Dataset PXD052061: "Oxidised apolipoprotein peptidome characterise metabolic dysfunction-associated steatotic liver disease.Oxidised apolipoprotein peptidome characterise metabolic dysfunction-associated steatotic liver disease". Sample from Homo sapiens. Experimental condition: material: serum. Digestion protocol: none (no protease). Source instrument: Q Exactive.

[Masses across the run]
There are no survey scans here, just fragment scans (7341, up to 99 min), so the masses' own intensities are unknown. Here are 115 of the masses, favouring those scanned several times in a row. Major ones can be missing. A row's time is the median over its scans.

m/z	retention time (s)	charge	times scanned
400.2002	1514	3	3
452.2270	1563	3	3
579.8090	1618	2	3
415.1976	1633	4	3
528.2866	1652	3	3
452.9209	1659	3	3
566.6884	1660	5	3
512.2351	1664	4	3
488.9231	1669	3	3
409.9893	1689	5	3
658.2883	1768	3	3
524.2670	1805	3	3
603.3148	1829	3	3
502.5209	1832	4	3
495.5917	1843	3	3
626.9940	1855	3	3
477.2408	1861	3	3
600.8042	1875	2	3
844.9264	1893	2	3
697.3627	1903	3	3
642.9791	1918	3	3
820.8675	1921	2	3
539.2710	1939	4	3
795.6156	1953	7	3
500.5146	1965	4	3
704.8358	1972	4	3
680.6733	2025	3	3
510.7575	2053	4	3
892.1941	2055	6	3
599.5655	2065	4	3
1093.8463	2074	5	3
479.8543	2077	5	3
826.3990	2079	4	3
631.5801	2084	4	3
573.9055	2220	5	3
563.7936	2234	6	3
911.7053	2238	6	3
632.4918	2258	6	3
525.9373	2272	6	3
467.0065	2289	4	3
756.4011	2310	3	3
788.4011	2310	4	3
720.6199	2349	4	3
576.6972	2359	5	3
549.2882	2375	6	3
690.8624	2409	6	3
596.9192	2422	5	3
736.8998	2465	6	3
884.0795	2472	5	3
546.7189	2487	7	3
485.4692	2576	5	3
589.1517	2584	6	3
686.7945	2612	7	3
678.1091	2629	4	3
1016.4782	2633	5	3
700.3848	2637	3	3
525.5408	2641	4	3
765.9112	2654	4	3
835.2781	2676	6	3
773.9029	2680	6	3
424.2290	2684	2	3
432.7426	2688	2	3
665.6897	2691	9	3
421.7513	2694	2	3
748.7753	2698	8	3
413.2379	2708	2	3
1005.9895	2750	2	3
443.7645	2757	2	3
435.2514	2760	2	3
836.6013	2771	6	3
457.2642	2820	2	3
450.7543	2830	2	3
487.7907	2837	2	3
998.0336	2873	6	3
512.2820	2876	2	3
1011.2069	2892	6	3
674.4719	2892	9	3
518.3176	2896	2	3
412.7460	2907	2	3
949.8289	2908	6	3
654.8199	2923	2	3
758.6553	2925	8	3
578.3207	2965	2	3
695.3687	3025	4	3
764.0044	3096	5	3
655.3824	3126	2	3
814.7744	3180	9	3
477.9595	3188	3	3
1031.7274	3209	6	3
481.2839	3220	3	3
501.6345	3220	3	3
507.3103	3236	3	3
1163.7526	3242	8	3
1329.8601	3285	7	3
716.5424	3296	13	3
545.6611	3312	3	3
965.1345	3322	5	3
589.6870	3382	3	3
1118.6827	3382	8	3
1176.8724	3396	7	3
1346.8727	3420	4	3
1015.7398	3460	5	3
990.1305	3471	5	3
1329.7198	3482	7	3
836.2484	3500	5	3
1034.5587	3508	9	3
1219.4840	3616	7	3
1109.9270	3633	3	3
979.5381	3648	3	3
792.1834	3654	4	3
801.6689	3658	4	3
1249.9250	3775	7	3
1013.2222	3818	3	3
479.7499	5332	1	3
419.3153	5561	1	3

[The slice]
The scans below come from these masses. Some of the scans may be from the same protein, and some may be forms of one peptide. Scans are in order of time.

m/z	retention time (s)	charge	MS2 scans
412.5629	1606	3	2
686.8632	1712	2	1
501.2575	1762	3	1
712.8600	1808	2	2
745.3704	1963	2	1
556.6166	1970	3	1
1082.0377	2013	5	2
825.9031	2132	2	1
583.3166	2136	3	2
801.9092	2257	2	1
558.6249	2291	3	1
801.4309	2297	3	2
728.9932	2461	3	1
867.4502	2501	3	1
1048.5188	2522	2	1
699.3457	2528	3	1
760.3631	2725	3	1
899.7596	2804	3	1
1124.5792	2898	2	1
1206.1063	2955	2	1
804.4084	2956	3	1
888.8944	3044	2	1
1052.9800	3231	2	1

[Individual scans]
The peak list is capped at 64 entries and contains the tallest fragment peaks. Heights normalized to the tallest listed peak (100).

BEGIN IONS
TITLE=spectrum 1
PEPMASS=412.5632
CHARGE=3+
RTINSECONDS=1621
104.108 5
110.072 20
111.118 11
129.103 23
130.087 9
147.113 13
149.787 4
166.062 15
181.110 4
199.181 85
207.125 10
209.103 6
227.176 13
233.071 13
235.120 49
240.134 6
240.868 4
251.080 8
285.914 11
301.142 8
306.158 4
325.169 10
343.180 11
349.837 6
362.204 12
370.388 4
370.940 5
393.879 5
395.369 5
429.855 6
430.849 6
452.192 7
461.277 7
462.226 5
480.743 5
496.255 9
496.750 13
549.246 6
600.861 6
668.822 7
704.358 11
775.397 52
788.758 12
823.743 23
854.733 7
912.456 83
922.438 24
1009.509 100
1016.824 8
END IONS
Suggested sequence: LLPHANEVSQK - 0.95
Protein: Apolipoprotein A-IV (APOA4, P06727)
Marked peaks: 147.113 is y1 +K | 362.204 is y3 +SQ | 461.277 is y4 +V | 704.358 is y6 +NE | 912.456 is y8 +HA | 1009.509 is y9 +P | 227.176 is b2 +LL | 129.103 is y1-H2O | 130.087 is y1-NH3 | 496.255 is y9-H2O²⁺ | 496.750 is y9-NH3²⁺ | 199.181 is a2 | 181.110 is int(HA-CO) | 207.125 is int(PH-CO) | 209.103 is int(HA) | 235.120 is int(PH) | 306.158 is int(PHA) | 452.192 is int(HANE) | 549.246 is int(PHANE) | 110.072 is imm. H

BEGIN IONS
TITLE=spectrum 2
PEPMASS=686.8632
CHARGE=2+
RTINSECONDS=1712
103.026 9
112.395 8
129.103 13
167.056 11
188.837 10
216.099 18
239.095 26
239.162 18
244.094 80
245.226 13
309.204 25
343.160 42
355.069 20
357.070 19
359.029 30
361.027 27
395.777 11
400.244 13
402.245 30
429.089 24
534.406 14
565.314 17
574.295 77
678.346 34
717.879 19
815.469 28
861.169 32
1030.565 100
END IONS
Suggested sequence: NEVSQKIGDNLR - 0.90
Protein: Apolipoprotein A-IV (APOA4, P06727)
Marked peaks: 402.245 is y3 +NLR | 574.295 is y5 +GD | 815.469 is y7 +KI | 1030.565 is y9 +SQ | 565.314 is y10²⁺ +V | 244.094 is b2 +NE | 343.160 is b3 +V | 216.099 is a2 | 678.346 is precursor-NH3²⁺

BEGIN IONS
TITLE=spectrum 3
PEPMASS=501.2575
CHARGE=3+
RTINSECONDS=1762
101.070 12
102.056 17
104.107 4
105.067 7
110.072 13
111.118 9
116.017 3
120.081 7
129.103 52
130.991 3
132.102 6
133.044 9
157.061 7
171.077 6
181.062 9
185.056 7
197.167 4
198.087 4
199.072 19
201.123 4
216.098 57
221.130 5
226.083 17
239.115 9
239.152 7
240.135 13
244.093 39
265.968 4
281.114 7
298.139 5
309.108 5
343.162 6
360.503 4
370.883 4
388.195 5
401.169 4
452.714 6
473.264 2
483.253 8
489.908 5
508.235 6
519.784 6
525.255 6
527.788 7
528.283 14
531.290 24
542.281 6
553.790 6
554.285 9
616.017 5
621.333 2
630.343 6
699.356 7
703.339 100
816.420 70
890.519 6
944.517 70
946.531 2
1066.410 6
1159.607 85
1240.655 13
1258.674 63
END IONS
Compared with scan 2, the neutral mass is about 129.04 Da heavier. Recurring here: that scan's b2 and b3. Moved by the same mass: that scan's y3 to 531.290 (y4 here), y5 to 703.339 (y6 here), y7 to 944.517 (y8 here), y9 to 1159.607 (y10 here).
Suggested sequence: NEVSQKIGDNLRE - 0.99
Protein: Apolipoprotein A-IV (APOA4, P06727)
Marked peaks: 531.290 is y4 | 703.339 is y6 +GD | 816.420 is y7 +I | 944.517 is y8 +K | 1159.607 is y10 +SQ | 1258.674 is y11 +V | 244.093 is b2 +NE | 343.162 is b3 +V | 527.788 is y9-H2O²⁺ | 528.283 is y9-NH3²⁺ | 1240.655 is y11-H2O | 621.333 is y11-NH3²⁺ | 226.083 is b2-H2O | 216.098 is a2 | 101.070 is imm. Q | 102.056 is imm. E

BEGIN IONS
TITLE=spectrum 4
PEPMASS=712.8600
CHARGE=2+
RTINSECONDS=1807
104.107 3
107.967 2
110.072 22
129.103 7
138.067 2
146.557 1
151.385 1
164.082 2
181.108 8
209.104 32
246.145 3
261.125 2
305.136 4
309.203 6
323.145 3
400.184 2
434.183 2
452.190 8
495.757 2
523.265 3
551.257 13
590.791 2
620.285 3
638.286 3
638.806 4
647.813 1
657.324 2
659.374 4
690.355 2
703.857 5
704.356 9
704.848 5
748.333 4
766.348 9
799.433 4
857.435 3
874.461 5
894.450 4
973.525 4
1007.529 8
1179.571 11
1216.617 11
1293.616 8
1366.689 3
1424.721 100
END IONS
Suggested sequence: HANEVSQKIGDNL - 0.99
Protein: Apolipoprotein A-IV (APOA4, P06727)
Marked peaks: 246.145 is y2 +NL | 659.374 is y6 | 874.461 is y8 +SQ | 973.525 is y9 +V | 1216.617 is y11 +NE | 209.104 is b2 +HA | 323.145 is b3 +N | 452.190 is b4 +E | 551.257 is b5 +V | 638.286 is b6 +S | 766.348 is b7 +Q | 894.450 is b8 +K | 1007.529 is b9 +I | 1179.571 is b11 +GD | 1293.616 is b12 +N | 400.184 is y4-H2O | 857.435 is y8-NH3 | 305.136 is b3-H2O | 434.183 is b4-H2O | 620.285 is b6-H2O | 748.333 is b7-H2O | 495.757 is b9-NH3²⁺ | 638.806 is b12-NH3²⁺ | 181.108 is a2 | 523.265 is a5 | 703.857 is precursor-H2O²⁺ | 704.356 is precursor-NH3²⁺ | 1424.721 is precursor | 110.072 is imm. H

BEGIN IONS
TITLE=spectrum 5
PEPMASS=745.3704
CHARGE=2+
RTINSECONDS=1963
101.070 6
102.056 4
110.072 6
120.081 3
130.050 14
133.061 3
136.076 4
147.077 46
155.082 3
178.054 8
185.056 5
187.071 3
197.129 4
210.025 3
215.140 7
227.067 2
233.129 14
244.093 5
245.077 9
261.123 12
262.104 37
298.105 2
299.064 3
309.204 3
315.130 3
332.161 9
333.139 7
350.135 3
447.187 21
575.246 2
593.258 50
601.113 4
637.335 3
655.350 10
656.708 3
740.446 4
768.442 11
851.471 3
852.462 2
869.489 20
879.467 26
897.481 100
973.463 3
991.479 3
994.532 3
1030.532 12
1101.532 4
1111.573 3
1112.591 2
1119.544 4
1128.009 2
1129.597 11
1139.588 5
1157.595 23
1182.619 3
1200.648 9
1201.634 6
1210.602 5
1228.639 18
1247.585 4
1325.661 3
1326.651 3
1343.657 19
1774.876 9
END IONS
Suggested sequence: ELQQRLEPYADQ - 0.99
Protein: Apolipoprotein A-IV (APOA4, P06727)
Marked peaks: 147.077 is y1 +Q | 262.104 is y2 +D | 333.139 is y3 +A | 593.258 is y5 +PY | 991.479 is y8 +RLE | 1119.544 is y9 +Q | 1247.585 is y10 +Q | 655.350 is b5 | 768.442 is b6 +L | 897.481 is b7 +E | 994.532 is b8 +P | 1157.595 is b9 +Y | 1228.639 is b10 +A | 1343.657 is b11 +D | 130.050 is y1-NH3 | 244.093 is y2-H2O | 245.077 is y2-NH3 | 315.130 is y3-H2O | 575.246 is y5-H2O | 973.463 is y8-H2O | 1101.532 is y9-H2O | 637.335 is b5-H2O | 879.467 is b7-H2O | 1139.588 is b9-H2O | 1325.661 is b11-H2O | 1326.651 is b11-NH3 | 102.056 is a1 | 215.140 is a2 | 740.446 is a6 | 869.489 is a7 | 1129.597 is a9 | 187.071 is int(AD) | 233.129 is int(PY-CO) | 261.123 is int(PY) | 332.161 is int(PYA) | 350.135 is int(YAD) | 447.187 is int(PYAD) | 101.070 is imm. Q | 136.076 is imm. Y

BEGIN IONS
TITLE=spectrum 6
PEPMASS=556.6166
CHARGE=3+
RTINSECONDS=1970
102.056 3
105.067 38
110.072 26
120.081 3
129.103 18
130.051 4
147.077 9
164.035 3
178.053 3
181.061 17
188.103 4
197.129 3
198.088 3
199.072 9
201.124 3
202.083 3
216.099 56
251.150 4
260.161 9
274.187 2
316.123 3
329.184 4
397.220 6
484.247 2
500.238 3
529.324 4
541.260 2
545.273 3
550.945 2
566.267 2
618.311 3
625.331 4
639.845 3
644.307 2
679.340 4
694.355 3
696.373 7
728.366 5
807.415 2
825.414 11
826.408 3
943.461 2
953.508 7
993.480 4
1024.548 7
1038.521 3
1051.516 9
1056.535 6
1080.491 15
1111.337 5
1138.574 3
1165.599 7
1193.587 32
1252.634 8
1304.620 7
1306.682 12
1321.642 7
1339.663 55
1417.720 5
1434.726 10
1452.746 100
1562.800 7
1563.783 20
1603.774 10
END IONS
Suggested sequence: SQLSNNAKEAVEHLQ - 0.99
Protein: Apolipoprotein A-IV (APOA4, P06727)
Marked peaks: 147.077 is y1 +Q | 260.161 is y2 +L | 397.220 is y3 +H | 625.331 is y5 +VE | 696.373 is y6 +A | 825.414 is y7 +E | 953.508 is y8 +K | 1024.548 is y9 +A | 1252.634 is y11 +NN | 1339.663 is y12 +S | 1452.746 is y13 +L | 216.099 is b2 +SQ | 329.184 is b3 +L | 644.307 is b6 +SNN | 130.051 is y1-NH3 | 679.340 is y6-NH3 | 618.311 is y11-NH3²⁺ | 1321.642 is y12-H2O | 1434.726 is y13-H2O | 1562.800 is y14-H2O | 1563.783 is y14-NH3 | 198.088 is b2-H2O | 199.072 is b2-NH3 | 826.408 is b8-NH3 | 188.103 is a2 | 550.945 is precursor-NH3³⁺ | 201.124 is int(LS) | 202.083 is int(SN) | 251.150 is int(HL) | 316.123 is int(SNN) | 102.056 is imm. E | 110.072 is imm. H

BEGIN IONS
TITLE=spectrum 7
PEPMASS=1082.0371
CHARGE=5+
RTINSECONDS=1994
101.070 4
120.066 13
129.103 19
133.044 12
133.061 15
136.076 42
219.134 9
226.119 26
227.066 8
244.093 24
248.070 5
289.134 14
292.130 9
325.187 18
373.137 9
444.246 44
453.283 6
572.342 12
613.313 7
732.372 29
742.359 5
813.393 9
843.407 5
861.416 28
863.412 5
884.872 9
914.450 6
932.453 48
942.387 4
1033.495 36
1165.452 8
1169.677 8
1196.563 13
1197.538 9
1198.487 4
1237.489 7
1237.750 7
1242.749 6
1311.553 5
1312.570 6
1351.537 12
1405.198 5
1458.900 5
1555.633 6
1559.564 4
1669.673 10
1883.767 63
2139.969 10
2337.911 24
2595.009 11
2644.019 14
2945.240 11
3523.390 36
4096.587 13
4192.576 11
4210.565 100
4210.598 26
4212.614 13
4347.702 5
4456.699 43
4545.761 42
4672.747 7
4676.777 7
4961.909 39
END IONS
Suggested sequence: not identified

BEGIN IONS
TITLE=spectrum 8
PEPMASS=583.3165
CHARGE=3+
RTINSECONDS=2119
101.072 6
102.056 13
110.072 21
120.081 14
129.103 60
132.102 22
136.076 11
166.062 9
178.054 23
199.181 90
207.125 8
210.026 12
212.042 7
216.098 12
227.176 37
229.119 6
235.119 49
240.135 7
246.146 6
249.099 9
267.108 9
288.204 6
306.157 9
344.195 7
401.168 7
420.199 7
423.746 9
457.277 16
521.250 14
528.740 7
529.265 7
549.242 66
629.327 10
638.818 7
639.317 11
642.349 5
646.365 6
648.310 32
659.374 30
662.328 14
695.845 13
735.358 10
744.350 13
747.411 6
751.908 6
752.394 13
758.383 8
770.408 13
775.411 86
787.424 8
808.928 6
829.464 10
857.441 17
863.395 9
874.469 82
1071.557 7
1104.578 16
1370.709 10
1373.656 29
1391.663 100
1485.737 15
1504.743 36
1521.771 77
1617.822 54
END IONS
Relative to scan 4, this peptide measures about 323.22 Da heavier. Recurring here: that scan's y2 and y6. Moved by the same mass: scan 4's b3 to 646.365 (b6 here), b4 to 775.411 (b7 here), b5 to 874.469 (b8 here).
Suggested sequence: LLPHANEVSQKIGDNL - 0.99
Protein: Apolipoprotein A-IV (APOA4, P06727)
Marked peaks: 132.102 is y1 +L | 246.146 is y2 +N | 659.374 is y6 | 787.424 is y7 +Q | 1521.771 is y14 | 227.176 is b2 +LL | 646.365 is b6 | 775.411 is b7 +E | 874.469 is b8 +V | 751.908 is b14²⁺ | 808.928 is b15²⁺ +N | 229.119 is y2-NH3 | 401.168 is y4-NH3 | 642.349 is y6-NH3 | 770.408 is y7-NH3 | 1504.743 is y14-NH3 | 1617.822 is y15-NH3 | 758.383 is b7-NH3 | 857.441 is b8-NH3 | 1071.557 is b10-H2O | 199.181 is a2 | 747.411 is a7 | 207.125 is int(PH-CO) | 216.098 is int(SQ) | 235.119 is int(PH) | 306.157 is int(PHA) | 344.195 is int(SQK) | 420.199 is int(PHAN) | 457.277 is int(SQKI) | 549.242 is int(PHANE) | 648.310 is int(PHANEV) | 101.072 is imm. Q | 102.056 is imm. E | 110.072 is imm. H

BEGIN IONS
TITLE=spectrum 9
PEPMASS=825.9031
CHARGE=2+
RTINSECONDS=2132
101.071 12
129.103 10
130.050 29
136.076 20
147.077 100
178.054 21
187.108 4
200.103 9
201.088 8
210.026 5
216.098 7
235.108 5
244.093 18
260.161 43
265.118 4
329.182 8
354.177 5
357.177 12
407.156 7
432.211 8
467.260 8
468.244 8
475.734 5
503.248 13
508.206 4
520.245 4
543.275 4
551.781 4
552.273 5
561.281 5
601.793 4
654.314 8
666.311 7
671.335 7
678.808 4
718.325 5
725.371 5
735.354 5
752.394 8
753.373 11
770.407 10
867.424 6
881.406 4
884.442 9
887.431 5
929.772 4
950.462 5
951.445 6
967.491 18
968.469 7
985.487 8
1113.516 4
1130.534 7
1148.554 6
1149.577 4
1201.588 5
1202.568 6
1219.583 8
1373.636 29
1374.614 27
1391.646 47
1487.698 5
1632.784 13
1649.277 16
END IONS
Suggested sequence: QDKLGEVNTYAGDLQ - 0.99
Protein: Apolipoprotein A-IV (APOA4, P06727)
Marked peaks: 147.077 is y1 +Q | 260.161 is y2 +L | 432.211 is y4 +GD | 503.248 is y5 +A | 666.311 is y6 +Y | 881.406 is y8 +NT | 244.093 is b2 +QD | 671.335 is b6 | 770.407 is b7 +V | 884.442 is b8 +N | 985.487 is b9 +T | 1148.554 is b10 +Y | 1219.583 is b11 +A | 1391.646 is b13 +GD | 130.050 is y1-NH3 | 357.177 is y3-H2O | 354.177 is b3-H2O | 467.260 is b4-H2O | 468.244 is b4-NH3 | 654.314 is b6-NH3 | 752.394 is b7-H2O | 753.373 is b7-NH3 | 867.424 is b8-NH3 | 967.491 is b9-H2O | 968.469 is b9-NH3 | 1130.534 is b10-H2O | 1201.588 is b11-H2O | 1202.568 is b11-NH3 | 601.793 is b11-NH3²⁺ | 1373.636 is b13-H2O | 1374.614 is b13-NH3 | 1487.698 is b14-NH3 | 101.071 is a1 | 216.098 is a2 | 235.108 is int(YA) | 265.118 is int(TY) | 407.156 is int(YAGD) | 136.076 is imm. Y

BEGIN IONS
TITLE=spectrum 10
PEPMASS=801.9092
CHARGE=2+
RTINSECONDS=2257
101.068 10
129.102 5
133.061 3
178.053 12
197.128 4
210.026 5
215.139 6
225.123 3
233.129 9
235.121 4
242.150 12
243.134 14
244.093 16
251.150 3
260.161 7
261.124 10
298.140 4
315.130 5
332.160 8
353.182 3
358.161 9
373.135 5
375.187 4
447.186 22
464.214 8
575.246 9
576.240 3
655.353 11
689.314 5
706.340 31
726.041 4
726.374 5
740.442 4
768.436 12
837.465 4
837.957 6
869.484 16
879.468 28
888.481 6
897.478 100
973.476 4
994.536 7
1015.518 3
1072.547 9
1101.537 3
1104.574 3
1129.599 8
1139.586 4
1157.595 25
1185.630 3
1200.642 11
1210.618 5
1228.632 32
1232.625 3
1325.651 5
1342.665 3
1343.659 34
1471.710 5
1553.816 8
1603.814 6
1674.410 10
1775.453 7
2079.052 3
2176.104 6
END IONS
Compared with scan 5, this peptide measures about 113.08 Da heavier. The peaks in common include scan 5's b5, b6, b7, b8, b9, b10 and b11. Shifted by that mass: scan 5's y1 to 260.161 (y2 here), y2 to 375.187 (y3 here), y5 to 706.340 (y6 here), y8 to 1104.574 (y9 here), y9 to 1232.625 (y10 here).
Suggested sequence: ELQQRLEPYADQL - 0.99
Protein: Apolipoprotein A-IV (APOA4, P06727)
Marked peaks: 260.161 is y2 +QL | 375.187 is y3 +D | 706.340 is y6 +PYA | 1104.574 is y9 +RLE | 1232.625 is y10 +Q | 243.134 is b2 +EL | 655.353 is b5 +QQR | 768.436 is b6 +L | 897.478 is b7 +E | 994.536 is b8 +P | 1157.595 is b9 +Y | 1228.632 is b10 +A | 1343.659 is b11 +D | 1471.710 is b12 +Q | 242.150 is y2-H2O | 358.161 is y3-NH3 | 689.314 is y6-NH3 | 1342.665 is y11-H2O | 225.123 is b2-H2O | 353.182 is b3-H2O | 879.468 is b7-H2O | 1139.586 is b9-H2O | 1210.618 is b10-H2O | 1325.651 is b11-H2O | 215.139 is a2 | 740.442 is a6 | 869.484 is a7 | 1129.599 is a9 | 1200.642 is a10 | 233.129 is int(PY-CO) | 244.093 is int(DQ) | 261.124 is int(PY) | 315.130 is int(ADQ) | 332.160 is int(PYA) | 447.186 is int(PYAD) | 575.246 is int(PYADQ)

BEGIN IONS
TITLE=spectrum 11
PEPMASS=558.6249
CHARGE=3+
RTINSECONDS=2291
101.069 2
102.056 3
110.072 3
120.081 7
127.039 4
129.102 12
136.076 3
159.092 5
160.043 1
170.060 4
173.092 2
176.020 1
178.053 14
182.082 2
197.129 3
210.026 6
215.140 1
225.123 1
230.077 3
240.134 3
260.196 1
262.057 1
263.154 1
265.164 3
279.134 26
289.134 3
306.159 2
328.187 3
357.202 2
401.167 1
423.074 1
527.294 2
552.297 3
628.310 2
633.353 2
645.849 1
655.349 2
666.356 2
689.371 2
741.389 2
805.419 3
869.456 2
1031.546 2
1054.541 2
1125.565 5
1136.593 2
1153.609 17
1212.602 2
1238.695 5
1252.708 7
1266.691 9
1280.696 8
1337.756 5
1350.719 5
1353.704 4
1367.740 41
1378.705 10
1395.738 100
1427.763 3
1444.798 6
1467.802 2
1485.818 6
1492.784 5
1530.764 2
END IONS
Suggested sequence: DNLRELQQRLEPY - 0.99
Protein: Apolipoprotein A-IV (APOA4, P06727)
Marked peaks: 182.082 is y1 +Y | 279.134 is y2 +P | 805.419 is y6 | 666.356 is y10²⁺ | 1444.798 is y11 +L | 230.077 is b2 +DN | 628.310 is b5 +LRE | 741.389 is b6 +L | 869.456 is b7 +Q | 1153.609 is b9 +QR | 1266.691 is b10 +L | 1395.738 is b11 +E | 1492.784 is b12 +P | 1427.763 is y11-NH3 | 1136.593 is b9-NH3 | 1378.705 is b11-NH3 | 689.371 is b11-H2O²⁺ | 1238.695 is a10 | 1367.740 is a11 | 527.294 is int(RELQ) | 101.069 is imm. Q | 102.056 is imm. E | 136.076 is imm. Y

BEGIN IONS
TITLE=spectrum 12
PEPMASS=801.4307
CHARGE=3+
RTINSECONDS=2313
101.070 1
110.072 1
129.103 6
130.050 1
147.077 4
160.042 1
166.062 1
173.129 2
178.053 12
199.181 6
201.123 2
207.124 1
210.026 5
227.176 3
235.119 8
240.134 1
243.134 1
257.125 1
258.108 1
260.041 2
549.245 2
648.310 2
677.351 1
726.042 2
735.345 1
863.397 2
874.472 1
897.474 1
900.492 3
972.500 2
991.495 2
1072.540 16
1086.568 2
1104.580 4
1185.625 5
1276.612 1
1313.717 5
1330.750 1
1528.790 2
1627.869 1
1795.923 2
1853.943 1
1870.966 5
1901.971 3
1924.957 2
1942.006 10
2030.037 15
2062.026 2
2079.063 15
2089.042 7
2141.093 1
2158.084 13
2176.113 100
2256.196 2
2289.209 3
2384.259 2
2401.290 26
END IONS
Compared with scan 8, this peptide measures about 654.34 Da heavier. The peaks in common include that scan's b2 and b8. Moved by the same mass: scan 8's y2 to 900.492 (y7 here), y6 to 1313.717 (y11 here), y14 to 2176.113 (y19 here).
Suggested sequence: LLPHANEVSQKIGDNLRELQQ - 0.99
Protein: Apolipoprotein A-IV (APOA4, P06727)
Marked peaks: 147.077 is y1 +Q | 900.492 is y7 | 1072.540 is y9 +GD | 1185.625 is y10 +I | 1313.717 is y11 +K | 1627.869 is y14 +VSQ | 1870.966 is y16 +NE | 1942.006 is y17 +A | 2079.063 is y18 +H | 2176.113 is y19 +P | 726.042 is y19³⁺ | 2289.209 is y20 +L | 227.176 is b2 +LL | 874.472 is b8 | 1330.750 is b12 | 2256.196 is b20 | 130.050 is y1-NH3 | 257.125 is y2-H2O | 258.108 is y2-NH3 | 1853.943 is y16-NH3 | 2062.026 is y18-NH3 | 199.181 is a2 | 207.124 is int(PH-CO) | 235.119 is int(PH) | 243.134 is int(EL) | 549.245 is int(PHANE) | 648.310 is int(PHANEV) | 101.070 is imm. Q | 110.072 is imm. H

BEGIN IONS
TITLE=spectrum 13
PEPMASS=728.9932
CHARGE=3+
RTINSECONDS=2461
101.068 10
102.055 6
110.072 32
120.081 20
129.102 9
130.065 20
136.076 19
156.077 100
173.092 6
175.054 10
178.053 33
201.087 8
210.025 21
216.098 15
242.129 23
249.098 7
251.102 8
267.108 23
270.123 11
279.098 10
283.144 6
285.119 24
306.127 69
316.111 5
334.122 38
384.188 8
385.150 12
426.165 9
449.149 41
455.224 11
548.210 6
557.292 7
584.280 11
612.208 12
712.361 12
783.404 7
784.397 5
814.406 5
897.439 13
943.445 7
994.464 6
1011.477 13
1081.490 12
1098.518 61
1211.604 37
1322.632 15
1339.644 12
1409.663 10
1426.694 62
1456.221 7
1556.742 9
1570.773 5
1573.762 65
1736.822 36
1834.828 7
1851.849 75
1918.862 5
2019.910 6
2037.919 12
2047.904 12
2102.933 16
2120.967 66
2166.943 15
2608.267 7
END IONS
Suggested sequence: M(ox)WDYFSQLSNNAKEAVEH - 0.99
Protein: Apolipoprotein A-IV (APOA4, P06727)
Marked peaks: 156.077 is y1 +H | 285.119 is y2 +E | 384.188 is y3 +V | 455.224 is y4 +A | 712.361 is y6 +KE | 783.404 is y7 +A | 897.439 is y8 +N | 1011.477 is y9 +N | 1098.518 is y10 +S | 1211.604 is y11 +L | 1339.644 is y12 +Q | 1426.694 is y13 +S | 1573.762 is y14 +F | 1736.822 is y15 +Y | 1851.849 is y16 +D | 2037.919 is y17 +W | 334.122 is b2 +M(ox)W | 449.149 is b3 +D | 612.208 is b4 +Y | 267.108 is y2-H2O | 994.464 is y9-NH3 | 1081.490 is y10-NH3 | 1322.632 is y12-NH3 | 1409.663 is y13-NH3 | 1556.742 is y14-NH3 | 1834.828 is y16-NH3 | 2019.910 is y17-H2O | 270.123 is b2-CH4SO | 316.111 is b2-H2O | 385.150 is b3-CH4SO | 548.210 is b4-CH4SO | 306.127 is a2 | 173.092 is int(EA-CO) | 201.087 is int(EA) | 216.098 is int(SQ) | 251.102 is int(DY-CO) | 279.098 is int(DY) | 426.165 is int(DYF) | 102.055 is imm. E | 110.072 is imm. H | 120.081 is imm. F | 136.076 is imm. Y

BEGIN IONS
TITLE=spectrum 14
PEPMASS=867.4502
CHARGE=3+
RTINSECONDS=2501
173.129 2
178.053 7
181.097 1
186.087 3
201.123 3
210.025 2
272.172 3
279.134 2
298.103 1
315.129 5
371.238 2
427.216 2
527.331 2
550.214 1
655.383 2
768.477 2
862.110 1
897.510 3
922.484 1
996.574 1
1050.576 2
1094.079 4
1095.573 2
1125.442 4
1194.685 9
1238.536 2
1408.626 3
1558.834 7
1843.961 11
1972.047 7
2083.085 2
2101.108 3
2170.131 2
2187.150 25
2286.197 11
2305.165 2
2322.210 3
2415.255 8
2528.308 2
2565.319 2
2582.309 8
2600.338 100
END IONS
Suggested sequence: ANEVSQKIGDNLRELQQRLEPY - 0.90
Protein: Apolipoprotein A-IV (APOA4, P06727)
Marked peaks: 279.134 is y2 +PY | 1558.834 is y12 | 1843.961 is y15 +IGD | 922.484 is y15²⁺ | 1972.047 is y16 +K | 2187.150 is y18 +SQ | 1094.079 is y18²⁺ | 2415.255 is y20 +EV | 186.087 is b2 +AN | 315.129 is b3 +E | 2322.210 is b20 | 2083.085 is y17-NH3 | 2170.131 is y18-NH3 | 298.103 is b3-NH3 | 2600.338 is precursor

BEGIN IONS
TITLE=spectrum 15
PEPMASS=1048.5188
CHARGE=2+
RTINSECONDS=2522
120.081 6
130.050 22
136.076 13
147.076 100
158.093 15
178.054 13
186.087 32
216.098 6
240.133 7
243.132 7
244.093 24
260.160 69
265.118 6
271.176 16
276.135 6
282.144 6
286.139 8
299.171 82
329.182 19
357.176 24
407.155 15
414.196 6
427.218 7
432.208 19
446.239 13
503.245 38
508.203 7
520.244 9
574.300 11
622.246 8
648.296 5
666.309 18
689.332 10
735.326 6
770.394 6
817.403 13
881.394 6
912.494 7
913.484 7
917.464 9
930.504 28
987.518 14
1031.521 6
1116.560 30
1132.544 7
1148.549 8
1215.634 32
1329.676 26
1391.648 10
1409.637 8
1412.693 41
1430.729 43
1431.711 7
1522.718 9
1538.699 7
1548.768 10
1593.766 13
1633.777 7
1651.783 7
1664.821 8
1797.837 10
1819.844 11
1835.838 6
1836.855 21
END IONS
Relative to scan 9, this peptide measures about 445.23 Da heavier. Recurring here: scan 9's y1, y2, y4, y5, y6 and y8. Shifted by that mass: scan 9's b2 to 689.332 (b6 here), b6 to 1116.560 (b10 here), b7 to 1215.634 (b11 here), b8 to 1329.676 (b12 here), b9 to 1430.729 (b13 here).
Suggested sequence: NALFQDKLGEVNTYAGDLQ - 0.99
Protein: Apolipoprotein A-IV (APOA4, P06727)
Marked peaks: 147.076 is y1 +Q | 260.160 is y2 +L | 432.208 is y4 +GD | 503.245 is y5 +A | 666.309 is y6 +Y | 881.394 is y8 +NT | 1522.718 is y14 | 1797.837 is y16 +FQ | 186.087 is b2 +NA | 299.171 is b3 +L | 446.239 is b4 +F | 574.300 is b5 +Q | 689.332 is b6 +D | 930.504 is b8 +KL | 987.518 is b9 +G | 1116.560 is b10 +E | 1215.634 is b11 +V | 1329.676 is b12 +N | 1430.729 is b13 +T | 1593.766 is b14 +Y | 1664.821 is b15 +A | 1836.855 is b17 +GD | 130.050 is y1-NH3 | 243.132 is y2-NH3 | 357.176 is y3-H2O | 414.196 is y4-H2O | 648.296 is y6-H2O | 1633.777 is y15-NH3 | 282.144 is b3-NH3 | 912.494 is b8-H2O | 913.484 is b8-NH3 | 1819.844 is b17-NH3 | 158.093 is a2 | 271.176 is a3 | 216.098 is int(NT) | 244.093 is int(QD) | 265.118 is int(TY) | 276.135 is int(FQ) | 286.139 is int(GEV) | 407.155 is int(YAGD) | 120.081 is imm. F | 136.076 is imm. Y

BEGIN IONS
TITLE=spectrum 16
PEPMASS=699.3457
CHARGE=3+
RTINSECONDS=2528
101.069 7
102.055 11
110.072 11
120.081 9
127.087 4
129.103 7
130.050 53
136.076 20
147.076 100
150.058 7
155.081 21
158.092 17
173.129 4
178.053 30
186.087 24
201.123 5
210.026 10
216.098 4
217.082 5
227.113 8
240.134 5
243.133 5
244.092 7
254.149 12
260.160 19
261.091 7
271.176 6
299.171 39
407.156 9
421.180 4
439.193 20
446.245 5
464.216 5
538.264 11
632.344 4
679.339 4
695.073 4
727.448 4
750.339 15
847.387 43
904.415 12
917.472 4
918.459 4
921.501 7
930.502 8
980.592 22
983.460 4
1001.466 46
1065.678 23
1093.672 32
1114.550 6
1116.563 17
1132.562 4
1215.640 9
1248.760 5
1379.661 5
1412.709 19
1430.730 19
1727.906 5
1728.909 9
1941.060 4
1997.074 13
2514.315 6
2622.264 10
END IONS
Same neutral mass as scan 15, at another charge and at about the same time. The peaks in common include that scan's b3, b4, b8, b10, b11, b13, y1 and y2.
Suggested sequence: NALFQDKLGEVNTYAGDLQ - 0.99
Protein: Apolipoprotein A-IV (APOA4, P06727)
Marked peaks: 147.076 is y1 +Q | 260.160 is y2 +L | 186.087 is b2 +NA | 299.171 is b3 +L | 446.245 is b4 +F | 930.502 is b8 | 1116.563 is b10 +GE | 1215.640 is b11 +V | 1430.730 is b13 +NT | 130.050 is y1-NH3 | 243.133 is y2-NH3 | 750.339 is y7-NH3 | 1412.709 is b13-H2O | 158.092 is a2 | 271.176 is a3 | 216.098 is int(NT) | 244.092 is int(QD) | 407.156 is int(YAGD) | 102.055 is imm. E | 120.081 is imm. F | 136.076 is imm. Y

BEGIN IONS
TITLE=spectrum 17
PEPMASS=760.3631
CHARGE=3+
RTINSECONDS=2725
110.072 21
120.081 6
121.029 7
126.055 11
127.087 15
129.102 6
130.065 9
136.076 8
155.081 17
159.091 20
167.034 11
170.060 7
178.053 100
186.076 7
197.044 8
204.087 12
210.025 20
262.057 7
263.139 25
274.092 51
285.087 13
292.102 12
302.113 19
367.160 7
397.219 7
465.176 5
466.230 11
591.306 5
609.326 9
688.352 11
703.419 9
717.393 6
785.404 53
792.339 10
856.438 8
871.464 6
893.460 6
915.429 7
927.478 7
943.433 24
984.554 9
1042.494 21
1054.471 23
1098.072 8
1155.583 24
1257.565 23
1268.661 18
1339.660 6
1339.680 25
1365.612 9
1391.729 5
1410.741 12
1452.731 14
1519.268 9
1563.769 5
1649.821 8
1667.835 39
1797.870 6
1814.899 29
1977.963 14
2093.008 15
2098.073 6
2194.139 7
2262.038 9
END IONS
Relative to scan 6, the neutral mass is about 611.24 Da heavier. The peaks in common include scan 6's y3, y12 and y13.
Suggested sequence: WDYFSQLSNNAKEAVEHLQ - 0.90
Protein: Apolipoprotein A-IV (APOA4, P06727)
Marked peaks: 397.219 is y3 +HLQ | 1339.660 is y12 | 1452.731 is y13 +L | 1667.835 is y15 +SQ | 1814.899 is y16 +F | 1977.963 is y17 +Y | 2093.008 is y18 +D | 302.113 is b2 +WD | 465.176 is b3 +Y | 1563.769 is y14-NH3 | 1649.821 is y15-H2O | 1797.870 is y16-NH3 | 110.072 is imm. H | 120.081 is imm. F | 136.076 is imm. Y | 159.091 is imm. W

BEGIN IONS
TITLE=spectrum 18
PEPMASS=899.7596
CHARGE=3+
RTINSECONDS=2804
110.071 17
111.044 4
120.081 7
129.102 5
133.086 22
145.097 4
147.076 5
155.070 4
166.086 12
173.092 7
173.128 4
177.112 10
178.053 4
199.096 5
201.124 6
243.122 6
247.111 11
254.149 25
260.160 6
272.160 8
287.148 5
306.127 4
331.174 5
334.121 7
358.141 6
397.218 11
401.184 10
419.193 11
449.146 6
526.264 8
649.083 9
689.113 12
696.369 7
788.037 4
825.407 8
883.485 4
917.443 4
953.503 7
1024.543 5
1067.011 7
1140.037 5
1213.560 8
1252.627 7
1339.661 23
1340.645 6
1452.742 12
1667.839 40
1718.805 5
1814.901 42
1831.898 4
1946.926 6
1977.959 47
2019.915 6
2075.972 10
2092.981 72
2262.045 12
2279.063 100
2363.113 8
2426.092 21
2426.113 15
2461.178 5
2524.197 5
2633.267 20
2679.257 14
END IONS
Relative to scan 17, the neutral mass is about 418.19 Da heavier. Recurring here: scan 17's y3, y12, y13, y15, y16, y17 and y18.
Suggested sequence: ATVM(ox)WDYFSQLSNNAKEAVEHLQ - 0.99
Protein: Apolipoprotein A-IV (APOA4, P06727)
Marked peaks: 147.076 is y1 +Q | 260.160 is y2 +L | 397.218 is y3 +H | 526.264 is y4 +E | 696.369 is y6 +AV | 825.407 is y7 +E | 953.503 is y8 +K | 1024.543 is y9 +A | 1252.627 is y11 +NN | 1339.661 is y12 +S | 1452.742 is y13 +L | 1667.839 is y15 +SQ | 1814.901 is y16 +F | 1977.959 is y17 +Y | 2092.981 is y18 +D | 2279.063 is y19 +W | 1140.037 is y19²⁺ | 2426.113 is y20 +M(ox) | 1213.560 is y20²⁺ | 173.092 is b2 +AT | 272.160 is b3 +V | 419.193 is b4 +M(ox) | 2075.972 is y18-NH3 | 2262.045 is y19-NH3 | 2461.178 is y21-CH4SO | 254.149 is b3-H2O | 401.184 is b4-H2O | 145.097 is a2 | 173.128 is int(TV-CO) | 201.124 is int(TV) | 247.111 is int(VM(ox)) | 306.127 is int(M(ox)W-CO) | 334.121 is int(M(ox)W) | 449.146 is int(M(ox)WD) | 110.071 is imm. H | 120.081 is imm. F

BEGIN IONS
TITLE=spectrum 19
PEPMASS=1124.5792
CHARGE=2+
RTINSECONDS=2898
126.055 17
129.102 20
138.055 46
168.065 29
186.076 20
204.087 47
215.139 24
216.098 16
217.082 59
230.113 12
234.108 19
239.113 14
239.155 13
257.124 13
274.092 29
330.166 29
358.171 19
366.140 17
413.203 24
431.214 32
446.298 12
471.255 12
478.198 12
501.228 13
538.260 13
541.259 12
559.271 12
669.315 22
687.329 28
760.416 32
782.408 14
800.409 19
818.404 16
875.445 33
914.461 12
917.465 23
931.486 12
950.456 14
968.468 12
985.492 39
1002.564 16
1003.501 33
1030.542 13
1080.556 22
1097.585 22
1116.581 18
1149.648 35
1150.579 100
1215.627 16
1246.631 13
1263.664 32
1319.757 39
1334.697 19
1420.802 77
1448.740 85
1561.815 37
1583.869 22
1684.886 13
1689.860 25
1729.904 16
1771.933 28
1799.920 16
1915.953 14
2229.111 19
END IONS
Suggested sequence: SELTQQLNALFQDKLGEVNT - 0.99
Protein: Apolipoprotein A-IV (APOA4, P06727)
Marked peaks: 234.108 is y2 +NT | 760.416 is y7 | 875.445 is y8 +D | 1003.501 is y9 +Q | 1150.579 is y10 +F | 1263.664 is y11 +L | 1334.697 is y12 +A | 1448.740 is y13 +N | 1561.815 is y14 +L | 1689.860 is y15 +Q | 217.082 is b2 +SE | 330.166 is b3 +L | 431.214 is b4 +T | 559.271 is b5 +Q | 687.329 is b6 +Q | 800.409 is b7 +L | 914.461 is b8 +N | 985.492 is b9 +A | 1729.904 is b15 | 1915.953 is b17 +GE | 216.098 is y2-H2O | 501.228 is y5-H2O | 1246.631 is y11-NH3 | 1799.920 is y16-H2O | 413.203 is b4-H2O | 541.259 is b5-H2O | 669.315 is b6-H2O | 782.408 is b7-H2O | 968.468 is b9-NH3 | 1080.556 is b10-H2O | 215.139 is int(LT) | 230.113 is int(TQ) | 257.124 is int(QQ) | 358.171 is int(TQQ) | 471.255 is int(LTQQ)

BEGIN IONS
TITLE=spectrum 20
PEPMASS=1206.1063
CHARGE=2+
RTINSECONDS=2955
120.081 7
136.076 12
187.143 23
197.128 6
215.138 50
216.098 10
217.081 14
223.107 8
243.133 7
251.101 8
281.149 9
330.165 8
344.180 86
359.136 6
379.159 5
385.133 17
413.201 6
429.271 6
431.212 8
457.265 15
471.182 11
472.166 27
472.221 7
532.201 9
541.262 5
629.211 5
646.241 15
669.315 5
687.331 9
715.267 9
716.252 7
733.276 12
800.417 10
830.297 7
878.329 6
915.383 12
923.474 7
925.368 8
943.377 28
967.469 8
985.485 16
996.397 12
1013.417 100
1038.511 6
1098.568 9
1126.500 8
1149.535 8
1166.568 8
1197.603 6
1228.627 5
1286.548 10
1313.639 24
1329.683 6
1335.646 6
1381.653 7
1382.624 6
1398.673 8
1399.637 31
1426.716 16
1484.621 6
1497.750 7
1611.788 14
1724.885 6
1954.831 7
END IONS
Against scan 19, this peptide measures about 163.05 Da heavier. The peaks in common include scan 19's b2, b3, b4, b6, b7 and b9. Moved by the same mass: scan 19's y7 to 923.474 (y8 here), y8 to 1038.511 (y9 here), y9 to 1166.568 (y10 here), y10 to 1313.639 (y11 here), y11 to 1426.716 (y12 here).
Suggested sequence: SELTQQLNALFQDKLGEVNTY - 0.99
Protein: Apolipoprotein A-IV (APOA4, P06727)
Marked peaks: 923.474 is y8 | 1038.511 is y9 +D | 1166.568 is y10 +Q | 1313.639 is y11 +F | 1426.716 is y12 +L | 1497.750 is y13 +A | 1611.788 is y14 +N | 1724.885 is y15 +L | 217.081 is b2 +SE | 330.165 is b3 +L | 431.212 is b4 +T | 687.331 is b6 +QQ | 800.417 is b7 +L | 985.485 is b9 +NA | 1098.568 is b10 +L | 379.159 is y3-H2O | 1149.535 is y10-NH3 | 413.201 is b4-H2O | 541.262 is b5-H2O | 669.315 is b6-H2O | 967.469 is b9-H2O | 1228.627 is b11-NH3 | 1197.603 is precursor-NH3²⁺ | 344.180 is int(ELT) | 120.081 is imm. F | 136.076 is imm. Y

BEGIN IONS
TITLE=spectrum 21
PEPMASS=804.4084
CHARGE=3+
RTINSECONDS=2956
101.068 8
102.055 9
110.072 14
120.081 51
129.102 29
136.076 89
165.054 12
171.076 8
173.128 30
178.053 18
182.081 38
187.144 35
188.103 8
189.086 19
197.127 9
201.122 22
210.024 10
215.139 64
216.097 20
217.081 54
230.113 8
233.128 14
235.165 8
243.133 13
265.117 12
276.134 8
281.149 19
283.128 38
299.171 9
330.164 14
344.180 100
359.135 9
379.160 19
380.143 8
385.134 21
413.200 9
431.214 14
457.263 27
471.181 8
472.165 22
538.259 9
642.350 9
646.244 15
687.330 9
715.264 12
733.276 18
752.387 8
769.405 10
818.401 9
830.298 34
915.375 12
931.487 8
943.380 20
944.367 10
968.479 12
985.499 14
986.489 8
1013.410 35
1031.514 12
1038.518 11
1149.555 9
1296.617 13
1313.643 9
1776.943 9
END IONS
The same neutral mass as scan 20, at another charge and at about the same time. The peaks in common include that scan's b2, b3, b4, b6, b9, y9 and y11.
Suggested sequence: SELTQQLNALFQDKLGEVNTY - 0.90
Protein: Apolipoprotein A-IV (APOA4, P06727)
Marked peaks: 182.081 is y1 +Y | 283.128 is y2 +T | 1038.518 is y9 | 1313.643 is y11 +FQ | 217.081 is b2 +SE | 330.164 is b3 +L | 431.214 is b4 +T | 687.330 is b6 +QQ | 985.499 is b9 +LNA | 265.117 is y2-H2O | 379.160 is y3-H2O | 380.143 is y3-NH3 | 1149.555 is y10-NH3 | 1296.617 is y11-NH3 | 413.200 is b4-H2O | 968.479 is b9-NH3 | 189.086 is a2 | 299.171 is int(LNA) | 344.180 is int(ELT) | 102.055 is imm. E | 120.081 is imm. F | 136.076 is imm. Y

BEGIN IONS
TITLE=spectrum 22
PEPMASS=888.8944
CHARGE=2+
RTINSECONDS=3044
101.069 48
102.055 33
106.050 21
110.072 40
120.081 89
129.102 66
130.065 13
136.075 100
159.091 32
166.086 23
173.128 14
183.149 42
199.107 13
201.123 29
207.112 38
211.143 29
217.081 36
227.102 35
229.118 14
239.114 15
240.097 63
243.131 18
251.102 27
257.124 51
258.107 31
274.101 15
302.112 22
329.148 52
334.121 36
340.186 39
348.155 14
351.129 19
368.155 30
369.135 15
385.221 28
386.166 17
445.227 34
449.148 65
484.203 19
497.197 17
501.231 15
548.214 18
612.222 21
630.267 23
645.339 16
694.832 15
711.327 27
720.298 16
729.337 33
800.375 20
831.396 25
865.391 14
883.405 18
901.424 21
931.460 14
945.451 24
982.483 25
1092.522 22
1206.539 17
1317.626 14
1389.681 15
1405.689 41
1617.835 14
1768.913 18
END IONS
Suggested sequence: EVSADQVATVM(ox)WDYF - 0.99
Protein: Apolipoprotein A-IV (APOA4, P06727)
Marked peaks: 166.086 is y1 +F | 329.148 is y2 +Y | 229.118 is b2 +EV | 630.267 is b6 | 729.337 is b7 +V | 800.375 is b8 +A | 901.424 is b9 +T | 484.203 is b5-H2O | 711.327 is b7-H2O | 883.405 is b9-H2O | 982.483 is b10-H2O | 102.055 is a1 | 201.123 is a2 | 274.101 is int(SAD) | 348.155 is int(TVM(ox)) | 449.148 is int(M(ox)WD) | 548.214 is int(VM(ox)WD) | 120.081 is imm. F | 136.075 is imm. Y | 159.091 is imm. W

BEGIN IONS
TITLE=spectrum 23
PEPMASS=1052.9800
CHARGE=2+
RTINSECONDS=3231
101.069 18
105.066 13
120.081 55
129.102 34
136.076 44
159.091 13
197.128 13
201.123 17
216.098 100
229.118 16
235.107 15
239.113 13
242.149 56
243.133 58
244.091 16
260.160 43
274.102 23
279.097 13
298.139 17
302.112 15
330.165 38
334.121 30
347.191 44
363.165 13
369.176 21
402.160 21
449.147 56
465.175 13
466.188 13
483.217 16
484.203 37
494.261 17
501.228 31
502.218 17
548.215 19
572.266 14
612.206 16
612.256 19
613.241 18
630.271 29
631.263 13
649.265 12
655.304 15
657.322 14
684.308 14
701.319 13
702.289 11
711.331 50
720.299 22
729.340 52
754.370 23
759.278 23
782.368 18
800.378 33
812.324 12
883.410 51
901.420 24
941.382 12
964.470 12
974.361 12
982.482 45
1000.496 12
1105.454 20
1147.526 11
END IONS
Against scan 22, the neutral mass is about 328.17 Da heavier. Recurring here: scan 22's b2, b6, b7, b8 and b9. Moved by the same mass: scan 22's y1 to 494.261 (y4 here), y2 to 657.322 (y5 here).
Suggested sequence: EVSADQVATVM(ox)WDYFSQL - 0.99
Protein: Apolipoprotein A-IV (APOA4, P06727)
Marked peaks: 260.160 is y2 +QL | 347.191 is y3 +S | 494.261 is y4 +F | 657.322 is y5 +Y | 1105.454 is y8 +M(ox)WD | 229.118 is b2 +EV | 502.218 is b5 +SAD | 630.271 is b6 +Q | 729.340 is b7 +V | 800.378 is b8 +A | 901.420 is b9 +T | 1000.496 is b10 +V | 1147.526 is b11 +M(ox) | 242.149 is y2-H2O | 243.133 is y2-NH3 | 330.165 is y3-NH3 | 298.139 is b3-H2O | 369.176 is b4-H2O | 484.203 is b5-H2O | 612.256 is b6-H2O | 613.241 is b6-NH3 | 711.331 is b7-H2O | 782.368 is b8-H2O | 883.410 is b9-H2O | 982.482 is b10-H2O | 201.123 is a2 | 216.098 is int(SQ) | 235.107 is int(FS) | 244.091 is int(DQ) | 274.102 is int(SAD) | 279.097 is int(DY) | 302.112 is int(WD) | 334.121 is int(M(ox)W) | 363.165 is int(FSQ) | 402.160 is int(SADQ) | 449.147 is int(M(ox)WD) | 465.175 is int(WDY) | 548.215 is int(VM(ox)WD) | 120.081 is imm. F | 136.076 is imm. Y | 159.091 is imm. W

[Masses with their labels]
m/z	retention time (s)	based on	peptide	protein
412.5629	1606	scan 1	LLPHANEVSQK	APOA4
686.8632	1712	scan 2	NEVSQKIGDNLR	APOA4
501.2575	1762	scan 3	NEVSQKIGDNLRE	APOA4
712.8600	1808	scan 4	HANEVSQKIGDNL	APOA4
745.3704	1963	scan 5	ELQQRLEPYADQ	APOA4
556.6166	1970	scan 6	SQLSNNAKEAVEHLQ	APOA4
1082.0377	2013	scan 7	not assigned	-
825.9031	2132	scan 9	QDKLGEVNTYAGDLQ	APOA4
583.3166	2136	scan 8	LLPHANEVSQKIGDNL	APOA4
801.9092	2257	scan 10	ELQQRLEPYADQL	APOA4
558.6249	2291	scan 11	DNLRELQQRLEPY	APOA4
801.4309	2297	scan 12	LLPHANEVSQKIGDNLRELQQ	APOA4
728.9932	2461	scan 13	M(ox)WDYFSQLSNNAKEAVEH	APOA4
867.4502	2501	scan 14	ANEVSQKIGDNLRELQQRLEPY	APOA4
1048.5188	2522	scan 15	NALFQDKLGEVNTYAGDLQ	APOA4
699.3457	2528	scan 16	NALFQDKLGEVNTYAGDLQ	APOA4
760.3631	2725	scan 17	WDYFSQLSNNAKEAVEHLQ	APOA4
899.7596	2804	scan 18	ATVM(ox)WDYFSQLSNNAKEAVEHLQ	APOA4
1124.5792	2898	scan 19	SELTQQLNALFQDKLGEVNT	APOA4
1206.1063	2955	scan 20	SELTQQLNALFQDKLGEVNTY	APOA4
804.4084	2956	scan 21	SELTQQLNALFQDKLGEVNTY	APOA4
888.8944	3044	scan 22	EVSADQVATVM(ox)WDYF	APOA4
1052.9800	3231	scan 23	EVSADQVATVM(ox)WDYFSQL	APOA4

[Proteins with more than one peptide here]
- Scans 1, 2, 3, 4, 5, 6, 8, 9, 10, 11, 12, 13, 14, 15, 16, 17, 18, 19, 20, 21, 22 and 23: 20 peptides of Apolipoprotein A-IV (APOA4, P06727). These scans cover residues 21-50, 52-77 and 113-142 of its 396 residues.